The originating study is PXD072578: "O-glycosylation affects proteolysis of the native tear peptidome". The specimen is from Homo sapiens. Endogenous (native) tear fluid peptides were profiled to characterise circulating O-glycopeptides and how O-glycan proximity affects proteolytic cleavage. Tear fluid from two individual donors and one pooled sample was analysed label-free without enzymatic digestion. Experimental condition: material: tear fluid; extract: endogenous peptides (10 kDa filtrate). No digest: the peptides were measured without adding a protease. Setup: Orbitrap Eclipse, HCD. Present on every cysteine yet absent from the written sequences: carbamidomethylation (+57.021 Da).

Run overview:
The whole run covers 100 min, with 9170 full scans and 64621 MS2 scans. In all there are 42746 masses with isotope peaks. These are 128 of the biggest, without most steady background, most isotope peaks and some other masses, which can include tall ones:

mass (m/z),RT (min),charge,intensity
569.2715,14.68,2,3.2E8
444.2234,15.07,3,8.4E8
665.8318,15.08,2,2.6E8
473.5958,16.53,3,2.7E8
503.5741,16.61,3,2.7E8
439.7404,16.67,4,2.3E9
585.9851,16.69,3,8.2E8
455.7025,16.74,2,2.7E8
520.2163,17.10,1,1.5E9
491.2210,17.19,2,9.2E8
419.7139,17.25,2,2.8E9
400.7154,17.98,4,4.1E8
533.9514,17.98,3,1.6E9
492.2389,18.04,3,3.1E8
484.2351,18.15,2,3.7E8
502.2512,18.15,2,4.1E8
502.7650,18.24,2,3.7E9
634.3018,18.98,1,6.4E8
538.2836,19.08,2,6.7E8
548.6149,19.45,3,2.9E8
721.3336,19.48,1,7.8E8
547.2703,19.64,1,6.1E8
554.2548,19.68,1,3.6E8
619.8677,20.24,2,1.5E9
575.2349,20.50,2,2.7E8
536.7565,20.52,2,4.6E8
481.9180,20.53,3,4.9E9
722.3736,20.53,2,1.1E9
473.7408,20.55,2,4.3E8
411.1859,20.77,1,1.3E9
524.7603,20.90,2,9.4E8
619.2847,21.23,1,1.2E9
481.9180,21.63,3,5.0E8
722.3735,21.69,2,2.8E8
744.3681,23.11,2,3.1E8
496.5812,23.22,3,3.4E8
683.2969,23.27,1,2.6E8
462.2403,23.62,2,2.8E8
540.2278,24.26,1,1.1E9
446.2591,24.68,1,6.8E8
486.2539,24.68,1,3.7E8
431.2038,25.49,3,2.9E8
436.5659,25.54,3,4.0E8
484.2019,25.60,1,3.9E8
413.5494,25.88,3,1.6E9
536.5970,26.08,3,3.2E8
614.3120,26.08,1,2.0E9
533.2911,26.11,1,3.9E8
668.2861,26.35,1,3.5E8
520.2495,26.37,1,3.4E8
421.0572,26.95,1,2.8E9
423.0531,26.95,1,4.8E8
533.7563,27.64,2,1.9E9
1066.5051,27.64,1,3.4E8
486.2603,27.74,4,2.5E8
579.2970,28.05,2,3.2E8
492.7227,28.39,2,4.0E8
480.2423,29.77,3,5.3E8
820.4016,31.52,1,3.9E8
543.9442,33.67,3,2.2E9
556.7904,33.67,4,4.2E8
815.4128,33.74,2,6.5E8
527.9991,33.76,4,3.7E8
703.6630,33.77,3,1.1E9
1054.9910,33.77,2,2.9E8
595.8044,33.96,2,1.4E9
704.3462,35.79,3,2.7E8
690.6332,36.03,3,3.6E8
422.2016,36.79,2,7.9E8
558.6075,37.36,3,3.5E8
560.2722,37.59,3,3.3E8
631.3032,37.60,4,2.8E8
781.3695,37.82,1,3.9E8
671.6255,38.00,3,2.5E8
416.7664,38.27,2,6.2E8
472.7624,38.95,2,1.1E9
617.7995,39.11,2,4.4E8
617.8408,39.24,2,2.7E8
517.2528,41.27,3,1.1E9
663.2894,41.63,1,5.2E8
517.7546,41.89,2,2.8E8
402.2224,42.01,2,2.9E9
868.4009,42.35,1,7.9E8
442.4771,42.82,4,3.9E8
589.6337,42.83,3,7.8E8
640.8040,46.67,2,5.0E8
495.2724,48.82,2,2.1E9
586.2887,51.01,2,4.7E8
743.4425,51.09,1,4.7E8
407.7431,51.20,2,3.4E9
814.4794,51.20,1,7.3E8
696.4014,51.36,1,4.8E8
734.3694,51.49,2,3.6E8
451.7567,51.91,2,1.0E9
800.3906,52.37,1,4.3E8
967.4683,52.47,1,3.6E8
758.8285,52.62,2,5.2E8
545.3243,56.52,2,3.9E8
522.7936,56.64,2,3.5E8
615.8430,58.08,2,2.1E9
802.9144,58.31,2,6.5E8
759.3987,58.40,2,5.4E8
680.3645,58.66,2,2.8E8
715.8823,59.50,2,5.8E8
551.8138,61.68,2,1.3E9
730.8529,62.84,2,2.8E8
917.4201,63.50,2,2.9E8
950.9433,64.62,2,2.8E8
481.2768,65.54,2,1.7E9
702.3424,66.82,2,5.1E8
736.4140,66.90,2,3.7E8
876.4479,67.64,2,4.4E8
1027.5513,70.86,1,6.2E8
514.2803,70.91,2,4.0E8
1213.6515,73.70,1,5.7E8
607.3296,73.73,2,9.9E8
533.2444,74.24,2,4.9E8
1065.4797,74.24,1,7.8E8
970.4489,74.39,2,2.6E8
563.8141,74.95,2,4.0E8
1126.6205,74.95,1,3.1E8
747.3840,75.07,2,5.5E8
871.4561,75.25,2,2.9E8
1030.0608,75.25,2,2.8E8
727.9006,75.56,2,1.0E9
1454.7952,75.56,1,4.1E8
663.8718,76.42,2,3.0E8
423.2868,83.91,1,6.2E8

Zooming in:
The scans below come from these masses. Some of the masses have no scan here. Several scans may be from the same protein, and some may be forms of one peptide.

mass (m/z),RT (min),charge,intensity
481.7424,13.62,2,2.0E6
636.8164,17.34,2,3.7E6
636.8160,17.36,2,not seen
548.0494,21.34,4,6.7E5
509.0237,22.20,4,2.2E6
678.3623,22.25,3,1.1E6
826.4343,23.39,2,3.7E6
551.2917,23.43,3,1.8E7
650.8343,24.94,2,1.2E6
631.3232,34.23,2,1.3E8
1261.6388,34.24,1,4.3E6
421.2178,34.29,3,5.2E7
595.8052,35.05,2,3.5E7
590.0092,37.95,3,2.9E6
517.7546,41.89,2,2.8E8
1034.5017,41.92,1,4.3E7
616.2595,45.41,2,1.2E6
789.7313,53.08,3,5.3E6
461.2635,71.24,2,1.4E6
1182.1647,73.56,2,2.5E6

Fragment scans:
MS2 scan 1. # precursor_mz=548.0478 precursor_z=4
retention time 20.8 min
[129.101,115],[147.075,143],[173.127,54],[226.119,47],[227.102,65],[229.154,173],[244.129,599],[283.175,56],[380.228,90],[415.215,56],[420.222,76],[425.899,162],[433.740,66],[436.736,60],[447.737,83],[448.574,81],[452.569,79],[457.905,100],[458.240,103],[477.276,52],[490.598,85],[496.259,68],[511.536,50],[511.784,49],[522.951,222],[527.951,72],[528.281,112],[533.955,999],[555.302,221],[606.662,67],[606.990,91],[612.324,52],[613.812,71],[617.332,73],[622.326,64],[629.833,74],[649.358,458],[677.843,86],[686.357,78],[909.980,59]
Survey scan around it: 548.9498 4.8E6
Fragment matches: 147.075 is y1 | 226.119 is y2-H2O | 227.102 is y2-NH3 | 244.129 is y2 | 283.175 is int. PGK | 380.228 is int. PPGK | 425.899 is b11^3+ | 447.737 is b8^2+ | 458.240 is b12^3+ | 490.598 is b13^3+ | 496.259 is b9^2+ | 522.951 is b14^3+ | 555.302 is b15^3+ | 606.662 is b17^3+ | 629.833 is b11-NH3^2+ | 649.358 is b18^3+
Best candidate: RRPQGGNQPQRPPPPPGKPQ (99%)
Protein: Basic salivary proline-rich protein 4 (PRB4, P10163)

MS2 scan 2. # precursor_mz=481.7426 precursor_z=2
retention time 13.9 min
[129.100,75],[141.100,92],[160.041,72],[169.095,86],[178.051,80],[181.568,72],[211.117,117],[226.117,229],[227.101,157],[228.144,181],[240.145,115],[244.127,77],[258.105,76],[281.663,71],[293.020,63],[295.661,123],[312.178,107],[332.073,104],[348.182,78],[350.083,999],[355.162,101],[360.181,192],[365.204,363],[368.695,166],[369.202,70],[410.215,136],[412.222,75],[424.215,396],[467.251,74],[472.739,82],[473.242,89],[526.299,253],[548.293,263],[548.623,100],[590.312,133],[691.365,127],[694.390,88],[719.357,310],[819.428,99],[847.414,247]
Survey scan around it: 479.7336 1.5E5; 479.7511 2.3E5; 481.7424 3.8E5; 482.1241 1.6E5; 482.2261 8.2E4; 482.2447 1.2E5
Fragment matches: 211.117 is b2-NH3 | 226.117 is y2-H2O | 227.101 is y2-NH3 | 228.144 is b2 | 244.127 is y2 | 258.105 is int. QE | 295.661 is b5^2+ | 348.182 is b3-NH3 | 355.162 is y3-H2O | 360.181 is b6^2+ | 365.204 is b3 | 424.215 is b7^2+ | 472.739 is p-H2O^2+ | 473.242 is p-H2O^2+ isotope | 590.312 is b5 | 691.365 is a6 | 719.357 is b6 | 847.414 is b7
Best candidate: ARHPQEQP (80%)
Protein: Proline-rich protein 4 (PRR4, Q16378), if the peptide is right

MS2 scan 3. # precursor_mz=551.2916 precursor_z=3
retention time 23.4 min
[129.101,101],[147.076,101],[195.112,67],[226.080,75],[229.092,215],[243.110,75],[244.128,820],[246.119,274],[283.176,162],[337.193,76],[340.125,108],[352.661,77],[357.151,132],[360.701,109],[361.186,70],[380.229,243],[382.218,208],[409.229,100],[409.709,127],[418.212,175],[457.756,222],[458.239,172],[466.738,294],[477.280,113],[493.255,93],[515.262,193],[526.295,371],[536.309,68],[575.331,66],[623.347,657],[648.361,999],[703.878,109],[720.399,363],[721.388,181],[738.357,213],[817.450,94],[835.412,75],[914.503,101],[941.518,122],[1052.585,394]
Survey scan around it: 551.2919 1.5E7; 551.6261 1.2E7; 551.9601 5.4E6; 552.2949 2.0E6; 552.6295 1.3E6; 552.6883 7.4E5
Fragment matches: 147.076 is y1 | 195.112 is int. PP | 229.092 is b3 | 243.110 is int. NQ | 244.128 is y2 | 283.176 is int. PGK | 340.125 is b4-NH3 | 357.151 is b4 | 360.701 is y7^2+ | 380.229 is int. PPGK | 382.218 is int. PQR | 409.229 is y8^2+ | 418.212 is b8^2+ | 457.756 is y9^2+ | 466.738 is b9^2+ | 477.280 is int. PPPGK | 515.262 is b10^2+ | 526.295 is y5 | 623.347 is y6 | 648.361 is y12^2+ | 703.878 is y13-NH3^2+ | 720.399 is y7 | 738.357 is b7 | 817.450 is y8 | 835.412 is b8 | 914.503 is y9
Best candidate: GGNQPQRPPPPPGKPQ (99%)
Protein: Basic salivary proline-rich protein 4 (PRB4, P10163)

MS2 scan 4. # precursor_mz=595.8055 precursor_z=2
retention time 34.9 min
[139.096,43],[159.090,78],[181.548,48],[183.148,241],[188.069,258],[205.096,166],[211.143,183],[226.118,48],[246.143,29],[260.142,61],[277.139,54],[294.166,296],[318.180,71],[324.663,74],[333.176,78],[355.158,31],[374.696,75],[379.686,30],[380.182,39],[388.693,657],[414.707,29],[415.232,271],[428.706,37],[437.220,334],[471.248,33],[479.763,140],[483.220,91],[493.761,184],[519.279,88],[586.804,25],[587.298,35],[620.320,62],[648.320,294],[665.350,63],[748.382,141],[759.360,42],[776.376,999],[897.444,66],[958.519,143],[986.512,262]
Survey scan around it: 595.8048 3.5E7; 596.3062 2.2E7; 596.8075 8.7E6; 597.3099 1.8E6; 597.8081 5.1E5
Fragment matches: 159.090 is imm. W | 183.148 is int. PL-CO | 205.096 is y1 | 211.143 is int. PL | 226.118 is int. PQ | 260.142 is b4^2+ | 277.139 is b2-NH3 | 294.166 is b2 | 318.180 is y2 | 324.663 is b5^2+ | 355.158 is int. PQE | 379.686 is b6-H2O^2+ | 380.182 is b6-NH3^2+ | 388.693 is b6^2+ | 415.232 is y3 | 428.706 is b7-NH3^2+ | 437.220 is b7^2+ | 483.220 is int. PQEQ | 493.761 is b8^2+ | 519.279 is b4 | 586.804 is p-H2O^2+ | 620.320 is a5 | 648.320 is b5 | 748.382 is a6 | 776.376 is b6 | 897.444 is y7 | 958.519 is a8 | 986.512 is b8
Best candidate: RHPQEQPLW (99%)
Protein: Proline-rich protein 4 (PRR4, Q16378)

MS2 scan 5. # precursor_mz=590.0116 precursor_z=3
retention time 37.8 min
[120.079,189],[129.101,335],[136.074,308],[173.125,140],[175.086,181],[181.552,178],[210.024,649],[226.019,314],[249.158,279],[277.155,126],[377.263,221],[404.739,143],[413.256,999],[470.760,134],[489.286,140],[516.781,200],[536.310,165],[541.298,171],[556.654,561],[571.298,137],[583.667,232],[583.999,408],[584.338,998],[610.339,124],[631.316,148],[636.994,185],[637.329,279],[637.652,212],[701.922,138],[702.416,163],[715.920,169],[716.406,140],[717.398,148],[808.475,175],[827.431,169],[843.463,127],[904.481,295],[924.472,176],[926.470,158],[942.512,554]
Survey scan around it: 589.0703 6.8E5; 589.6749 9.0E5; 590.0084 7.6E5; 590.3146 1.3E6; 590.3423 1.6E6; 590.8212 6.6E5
Fragment matches: none made
Best candidate: no confident match

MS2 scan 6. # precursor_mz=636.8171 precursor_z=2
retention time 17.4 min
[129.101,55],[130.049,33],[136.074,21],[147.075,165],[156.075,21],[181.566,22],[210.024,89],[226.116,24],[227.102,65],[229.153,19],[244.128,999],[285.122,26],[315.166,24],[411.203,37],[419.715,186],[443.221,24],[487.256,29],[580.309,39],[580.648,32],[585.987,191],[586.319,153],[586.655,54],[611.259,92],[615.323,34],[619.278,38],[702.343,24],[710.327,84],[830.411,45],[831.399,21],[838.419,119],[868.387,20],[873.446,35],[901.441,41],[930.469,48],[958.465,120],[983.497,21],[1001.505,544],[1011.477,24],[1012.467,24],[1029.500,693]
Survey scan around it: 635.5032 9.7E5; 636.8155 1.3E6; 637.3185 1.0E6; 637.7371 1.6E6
Fragment matches: 130.049 is y1-NH3 | 147.075 is y1 | 226.116 is b3-H2O | 227.102 is y2-NH3 | 244.128 is b3 | 315.166 is y3 | 443.221 is y5 | 487.256 is b5 | 615.323 is b7 | 702.343 is b8 | 830.411 is b9 | 873.446 is a10 | 901.441 is b10 | 930.469 is a11 | 958.465 is b11 | 1001.505 is a12 | 1011.477 is b12-H2O | 1012.467 is b12-NH3 | 1029.500 is b12
Best candidate: ATASRGASQAGAPQ (99%)
Protein: Gelsolin (GSN, P06396)

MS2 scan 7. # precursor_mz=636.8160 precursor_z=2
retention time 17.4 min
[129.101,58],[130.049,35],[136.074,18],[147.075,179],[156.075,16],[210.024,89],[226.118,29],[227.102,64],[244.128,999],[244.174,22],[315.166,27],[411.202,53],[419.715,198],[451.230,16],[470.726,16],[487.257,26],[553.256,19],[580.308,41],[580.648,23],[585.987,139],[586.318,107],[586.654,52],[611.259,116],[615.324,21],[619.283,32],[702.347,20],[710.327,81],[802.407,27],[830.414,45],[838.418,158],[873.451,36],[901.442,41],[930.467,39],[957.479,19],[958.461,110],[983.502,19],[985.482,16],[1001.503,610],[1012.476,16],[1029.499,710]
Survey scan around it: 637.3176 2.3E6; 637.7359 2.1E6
The same precursor as scan 6 and at about the same time. Recurring here: scan 6's b7, b8, b9, b10, b11, b12, y1 and y3.
Fragment matches: 130.049 is y1-NH3 | 147.075 is y1 | 226.118 is b3-H2O | 227.102 is y2-NH3 | 244.128 is b3 | 315.166 is y3 | 451.230 is b10^2+ | 470.726 is b11-H2O^2+ | 487.257 is b5 | 615.324 is b7 | 702.347 is b8 | 802.407 is a9 | 830.414 is b9 | 873.451 is a10 | 901.442 is b10 | 930.467 is a11 | 958.461 is b11 | 1001.503 is a12 | 1012.476 is b12-NH3 | 1029.499 is b12
Best candidate: ATASRGASQAGAPQ (99%)
Protein: Gelsolin (GSN, P06396)

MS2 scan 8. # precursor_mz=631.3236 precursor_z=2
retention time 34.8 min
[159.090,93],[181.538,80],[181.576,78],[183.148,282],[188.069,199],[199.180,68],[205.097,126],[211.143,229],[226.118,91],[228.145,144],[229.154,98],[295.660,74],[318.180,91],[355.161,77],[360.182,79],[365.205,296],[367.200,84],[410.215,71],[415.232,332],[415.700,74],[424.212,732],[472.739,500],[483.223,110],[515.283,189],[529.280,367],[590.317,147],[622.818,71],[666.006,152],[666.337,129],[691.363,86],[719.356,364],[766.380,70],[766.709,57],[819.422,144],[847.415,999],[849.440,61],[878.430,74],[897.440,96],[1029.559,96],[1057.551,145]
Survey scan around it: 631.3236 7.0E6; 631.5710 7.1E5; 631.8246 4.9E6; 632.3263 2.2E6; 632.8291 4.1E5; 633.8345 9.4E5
Against scan 4, this peptide measures about 71.04 Da heavier. Shared peaks include that scan's y1, y2, y3 and y7. Moved by the same mass, divided by the ion's charge: scan 4's b2 to 365.205 (b3 here), b4 to 590.317 (b5 here), b4^2+ to 295.660 (b5^2+ here), b5 to 719.356 (b6 here), b5^2+ to 360.182 (b6^2+ here).
Fragment matches: 159.090 is imm. W | 183.148 is int. PL-CO | 205.097 is y1 | 211.143 is int. PL | 226.118 is int. PQ | 228.145 is b2 | 295.660 is b5^2+ | 318.180 is y2 | 355.161 is int. PQE | 360.182 is b6^2+ | 365.205 is b3 | 415.232 is y3 | 415.700 is b7-NH3^2+ | 424.212 is b7^2+ | 472.739 is b8^2+ | 529.280 is b9^2+ | 590.317 is b5 | 622.818 is p-NH3^2+ | 691.363 is a6 | 719.356 is b6 | 819.422 is a7 | 847.415 is b7 | 897.440 is y7 | 1029.559 is a9 | 1057.551 is b9
Best candidate: ARHPQEQPLW (99%)
Protein: Proline-rich protein 4 (PRR4, Q16378)

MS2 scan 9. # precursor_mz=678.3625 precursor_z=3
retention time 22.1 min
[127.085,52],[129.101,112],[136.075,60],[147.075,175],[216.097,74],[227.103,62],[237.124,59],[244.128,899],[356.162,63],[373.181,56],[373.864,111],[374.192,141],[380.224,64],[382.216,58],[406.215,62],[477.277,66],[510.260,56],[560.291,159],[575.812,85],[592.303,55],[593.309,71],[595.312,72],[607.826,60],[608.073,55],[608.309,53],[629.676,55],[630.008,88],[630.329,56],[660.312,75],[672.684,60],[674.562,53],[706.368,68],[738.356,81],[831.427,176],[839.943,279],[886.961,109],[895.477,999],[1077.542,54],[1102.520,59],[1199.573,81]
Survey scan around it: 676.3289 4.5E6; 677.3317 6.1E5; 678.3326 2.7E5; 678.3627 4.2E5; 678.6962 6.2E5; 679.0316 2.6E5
Compared with scan 3, this peptide measures about 381.21 Da heavier. Shared peaks include scan 3's y1 and y2. Moved by the same mass: scan 3's b4 to 738.356 (b7 here).
Fragment matches: 147.075 is y1 | 227.103 is y2-NH3 | 244.128 is y2 | 380.224 is int. PPGK | 382.216 is b3 | 477.277 is int. PPPGK | 560.291 is b10^2+ | 672.684 is p-NH3^3+ | 738.356 is b7 | 831.427 is b16^2+ | 886.961 is b17-NH3^2+ | 895.477 is b17^2+
Best candidate: RPQGGNQPQRPPPPPGKPQ (90%)
Protein: Basic salivary proline-rich protein 4 (PRB4, P10163)

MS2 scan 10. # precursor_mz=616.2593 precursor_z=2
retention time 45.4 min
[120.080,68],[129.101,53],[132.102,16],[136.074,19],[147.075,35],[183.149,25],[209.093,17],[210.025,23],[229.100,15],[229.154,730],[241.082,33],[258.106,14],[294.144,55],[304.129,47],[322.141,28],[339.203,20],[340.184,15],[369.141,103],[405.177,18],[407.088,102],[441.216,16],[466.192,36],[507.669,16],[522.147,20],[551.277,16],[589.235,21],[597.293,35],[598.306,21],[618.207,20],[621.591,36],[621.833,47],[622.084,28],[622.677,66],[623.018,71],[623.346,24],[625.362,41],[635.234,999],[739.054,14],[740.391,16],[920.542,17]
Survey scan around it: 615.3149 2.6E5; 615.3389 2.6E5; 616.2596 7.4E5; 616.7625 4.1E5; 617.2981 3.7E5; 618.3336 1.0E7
Fragment matches: none made
Best candidate: no reliable match

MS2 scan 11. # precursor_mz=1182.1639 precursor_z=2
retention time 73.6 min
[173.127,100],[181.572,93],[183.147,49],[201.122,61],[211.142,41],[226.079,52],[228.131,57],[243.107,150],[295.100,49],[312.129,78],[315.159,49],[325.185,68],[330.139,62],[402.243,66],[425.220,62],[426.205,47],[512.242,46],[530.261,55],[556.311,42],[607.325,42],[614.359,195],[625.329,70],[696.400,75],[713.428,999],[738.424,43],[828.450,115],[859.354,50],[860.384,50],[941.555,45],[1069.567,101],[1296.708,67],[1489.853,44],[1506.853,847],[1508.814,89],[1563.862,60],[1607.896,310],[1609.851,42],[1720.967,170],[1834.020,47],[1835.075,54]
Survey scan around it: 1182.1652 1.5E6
Fragment matches: 173.127 is a2 | 183.147 is int. PL-CO | 201.122 is b2 | 211.142 is int. PL | 228.131 is int. LN | 243.107 is int. NQ | 312.129 is int. NQS-H2O | 315.159 is b3 | 325.185 is int. PLN | 330.139 is int. NQS | 402.243 is y3 | 512.242 is b5-H2O | 530.261 is b5 | 625.329 is b6-H2O | 696.400 is y6-NH3 | 713.428 is y6 | 828.450 is y7 | 1296.708 is y11 | 1489.853 is y13-NH3 | 1506.853 is y13 | 1607.896 is y14 | 1720.967 is y15
Best candidate: TVNQSLLTPLNLQIDPTIQRV (99%)
Protein: Keratin, type II cytoskeletal 6A (KRT6A, P02538) (or a close relative), a common contaminant

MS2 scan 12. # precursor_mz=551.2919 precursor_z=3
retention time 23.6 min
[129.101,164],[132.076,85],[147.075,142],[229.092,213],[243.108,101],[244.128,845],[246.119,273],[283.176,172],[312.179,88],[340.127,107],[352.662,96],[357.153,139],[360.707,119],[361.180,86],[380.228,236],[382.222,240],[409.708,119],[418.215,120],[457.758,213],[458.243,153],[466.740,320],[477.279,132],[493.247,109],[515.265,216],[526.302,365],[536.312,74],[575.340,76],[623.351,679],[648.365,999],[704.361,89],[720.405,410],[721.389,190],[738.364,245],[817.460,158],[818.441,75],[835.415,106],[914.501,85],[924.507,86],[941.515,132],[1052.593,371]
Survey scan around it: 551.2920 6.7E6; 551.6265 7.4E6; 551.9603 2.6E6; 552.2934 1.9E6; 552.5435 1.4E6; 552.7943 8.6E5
Same precursor as scan 3 and at about the same time. The peaks in common include that scan's y5, y6, y7, y7^2+, y8, y9, y9^2+ and y12^2+.
Fragment matches: 147.075 is y1 | 229.092 is b3 | 243.108 is int. NQ | 244.128 is y2 | 283.176 is int. PGK | 312.179 is y6^2+ | 340.127 is b4-NH3 | 357.153 is b4 | 360.707 is y7^2+ | 380.228 is int. PPGK | 382.222 is int. PQR | 418.215 is b8^2+ | 457.758 is y9^2+ | 466.740 is b9^2+ | 477.279 is int. PPPGK | 515.265 is b10^2+ | 526.302 is y5 | 623.351 is y6 | 648.365 is y12^2+ | 720.405 is y7 | 738.364 is b7 | 817.460 is y8 | 835.415 is b8 | 914.501 is y9
Best candidate: GGNQPQRPPPPPGKPQ (99%)
Protein: Basic salivary proline-rich protein 4 (PRB4, P10163)

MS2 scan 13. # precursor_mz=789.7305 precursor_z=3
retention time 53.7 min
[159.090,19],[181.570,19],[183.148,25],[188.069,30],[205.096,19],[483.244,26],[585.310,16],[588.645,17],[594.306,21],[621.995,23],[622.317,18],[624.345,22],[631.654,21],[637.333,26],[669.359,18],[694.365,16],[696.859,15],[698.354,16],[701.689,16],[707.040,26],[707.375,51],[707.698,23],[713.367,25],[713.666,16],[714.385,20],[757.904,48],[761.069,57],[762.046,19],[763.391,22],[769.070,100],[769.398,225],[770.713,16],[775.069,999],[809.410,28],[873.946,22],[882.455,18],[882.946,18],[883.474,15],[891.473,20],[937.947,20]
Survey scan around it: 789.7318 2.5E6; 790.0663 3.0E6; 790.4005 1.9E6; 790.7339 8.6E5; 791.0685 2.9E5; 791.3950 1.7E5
Fragment matches: 159.090 is imm. W | 622.317 is y5 | 769.398 is y6 | 882.455 is y7
Best candidate: SQEPQPWIQIMFLFQQSLF (60%)
Protein: Ventricular zone-expressed PH domain-containing protein homolog 1 (VEPH1, Q14D04), if the peptide is right

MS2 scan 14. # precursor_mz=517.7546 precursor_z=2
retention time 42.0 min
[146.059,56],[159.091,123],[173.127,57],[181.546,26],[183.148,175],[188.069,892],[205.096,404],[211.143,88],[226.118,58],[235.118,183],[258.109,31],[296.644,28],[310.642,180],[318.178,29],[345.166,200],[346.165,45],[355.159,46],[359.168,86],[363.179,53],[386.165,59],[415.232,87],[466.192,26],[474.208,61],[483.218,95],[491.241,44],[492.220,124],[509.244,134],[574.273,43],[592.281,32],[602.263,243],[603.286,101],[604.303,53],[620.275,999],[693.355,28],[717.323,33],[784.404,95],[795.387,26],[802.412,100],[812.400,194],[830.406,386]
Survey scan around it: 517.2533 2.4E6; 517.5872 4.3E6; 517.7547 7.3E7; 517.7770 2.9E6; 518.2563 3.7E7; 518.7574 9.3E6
Compared with scan 4, the neutral mass is about 156.10 Da lighter. The peaks in common include that scan's y1, y2 and y3. Moved by the same mass, divided by the ion's charge: that scan's b4 to 363.179 (b3 here), b5 to 492.220 (b4 here), b6 to 620.275 (b5 here), b6^2+ to 310.642 (b5^2+ here), b7^2+ to 359.168 (b6^2+ here).
Fragment matches: 159.091 is imm. W | 183.148 is int. PL-CO | 205.096 is y1 | 211.143 is int. PL | 226.118 is int. PQ | 235.118 is b2 | 258.109 is int. QE | 310.642 is b5^2+ | 318.178 is y2 | 345.166 is b3-H2O | 355.159 is int. PQE | 359.168 is b6^2+ | 363.179 is b3 | 386.165 is int. QEQ | 415.232 is y3 | 474.208 is b4-H2O | 483.218 is int. PQEQ | 492.220 is b4 | 509.244 is p-NH3^2+ | 592.281 is a5 | 602.263 is b5-H2O | 620.275 is b5 | 693.355 is int. PQEQPL | 717.323 is b6 | 802.412 is a7 | 812.400 is b7-H2O | 830.406 is b7
Best candidate: HPQEQPLW (95%)
Protein: Proline-rich protein 4 (PRR4, Q16378)

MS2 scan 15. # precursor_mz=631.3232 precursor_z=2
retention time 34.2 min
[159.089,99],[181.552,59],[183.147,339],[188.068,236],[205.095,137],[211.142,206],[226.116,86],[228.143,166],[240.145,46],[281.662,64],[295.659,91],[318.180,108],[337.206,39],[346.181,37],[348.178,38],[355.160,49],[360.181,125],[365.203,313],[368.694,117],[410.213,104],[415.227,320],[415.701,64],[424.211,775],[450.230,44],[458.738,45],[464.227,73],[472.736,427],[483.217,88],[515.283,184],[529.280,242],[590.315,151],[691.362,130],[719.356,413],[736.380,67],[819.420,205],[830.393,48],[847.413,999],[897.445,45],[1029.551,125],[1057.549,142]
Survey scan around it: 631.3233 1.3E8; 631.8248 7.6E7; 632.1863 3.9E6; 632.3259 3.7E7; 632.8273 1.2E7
The same precursor as scan 8. Recurring here: that scan's b7^2+, b8^2+, b9, b9^2+, y1, y2, y3 and y7.
Fragment matches: 159.089 is imm. W | 183.147 is int. PL-CO | 205.095 is y1 | 211.142 is int. PL | 226.116 is int. PQ | 228.143 is b2 | 295.659 is b5^2+ | 318.180 is y2 | 337.206 is a3 | 348.178 is b3-NH3 | 355.160 is int. PQE | 360.181 is b6^2+ | 365.203 is b3 | 415.227 is y3 | 415.701 is b7-NH3^2+ | 424.211 is b7^2+ | 464.227 is b8-NH3^2+ | 472.736 is b8^2+ | 483.217 is int. PQEQ | 529.280 is b9^2+ | 590.315 is b5 | 691.362 is a6 | 719.356 is b6 | 819.420 is a7 | 830.393 is b7-NH3 | 847.413 is b7 | 897.445 is y7 | 1029.551 is a9 | 1057.549 is b9
Best candidate: ARHPQEQPLW (99%)
Protein: Proline-rich protein 4 (PRR4, Q16378)

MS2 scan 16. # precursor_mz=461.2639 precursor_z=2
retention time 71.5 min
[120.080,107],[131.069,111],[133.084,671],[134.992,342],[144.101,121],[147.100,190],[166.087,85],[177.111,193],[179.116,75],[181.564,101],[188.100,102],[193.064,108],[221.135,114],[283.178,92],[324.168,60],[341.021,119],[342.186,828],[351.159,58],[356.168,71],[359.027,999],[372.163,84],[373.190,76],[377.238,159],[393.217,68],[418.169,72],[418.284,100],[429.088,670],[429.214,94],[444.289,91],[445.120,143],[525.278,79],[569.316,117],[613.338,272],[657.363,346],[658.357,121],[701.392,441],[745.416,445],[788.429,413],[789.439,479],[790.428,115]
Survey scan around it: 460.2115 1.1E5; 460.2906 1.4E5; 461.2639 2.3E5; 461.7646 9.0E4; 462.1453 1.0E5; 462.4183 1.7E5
Fragment matches: none made
Best candidate: unidentified

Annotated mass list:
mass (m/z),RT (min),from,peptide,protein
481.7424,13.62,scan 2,ARHPQEQP (uncertain),"PRR4, if the peptide is right"
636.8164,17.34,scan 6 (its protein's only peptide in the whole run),ATASRGASQAGAPQ,GSN (rests on one peptide)
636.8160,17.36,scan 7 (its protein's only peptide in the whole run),ATASRGASQAGAPQ,GSN (rests on one peptide)
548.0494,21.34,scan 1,RRPQGGNQPQRPPPPPGKPQ,PRB4
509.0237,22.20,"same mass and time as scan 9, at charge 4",RPQGGNQPQRPPPPPGKPQ,PRB4
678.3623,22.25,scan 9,RPQGGNQPQRPPPPPGKPQ,PRB4
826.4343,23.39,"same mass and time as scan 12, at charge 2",GGNQPQRPPPPPGKPQ,PRB4
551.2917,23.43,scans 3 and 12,GGNQPQRPPPPPGKPQ,PRB4
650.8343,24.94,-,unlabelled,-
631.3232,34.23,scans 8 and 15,ARHPQEQPLW,PRR4
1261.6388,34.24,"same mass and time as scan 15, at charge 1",ARHPQEQPLW,PRR4
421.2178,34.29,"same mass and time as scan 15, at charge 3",ARHPQEQPLW,PRR4
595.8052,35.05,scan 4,RHPQEQPLW,PRR4
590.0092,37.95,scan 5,unlabelled,-
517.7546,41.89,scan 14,HPQEQPLW,PRR4
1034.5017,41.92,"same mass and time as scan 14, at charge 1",HPQEQPLW,PRR4
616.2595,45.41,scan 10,unlabelled,-
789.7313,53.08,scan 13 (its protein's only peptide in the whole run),SQEPQPWIQIMFLFQQSLF (uncertain),"VEPH1, if the peptide is right (rests on one peptide)"
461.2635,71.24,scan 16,unlabelled,-
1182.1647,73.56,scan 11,TVNQSLLTPLNLQIDPTIQRV,"KRT6A (or a close relative), a contaminant"

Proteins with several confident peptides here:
- Scans 1, 3, 9 and 12: 3 peptides of Basic salivary proline-rich protein 4 (PRB4, P10163). These scans cover residues 39-58 of its 310 residues.
- Scans 4, 8, 14 and 15: 3 peptides of Proline-rich protein 4 (PRR4, Q16378). These scans cover residues 125-134 of its 134 residues. Scan 2 may belong here too.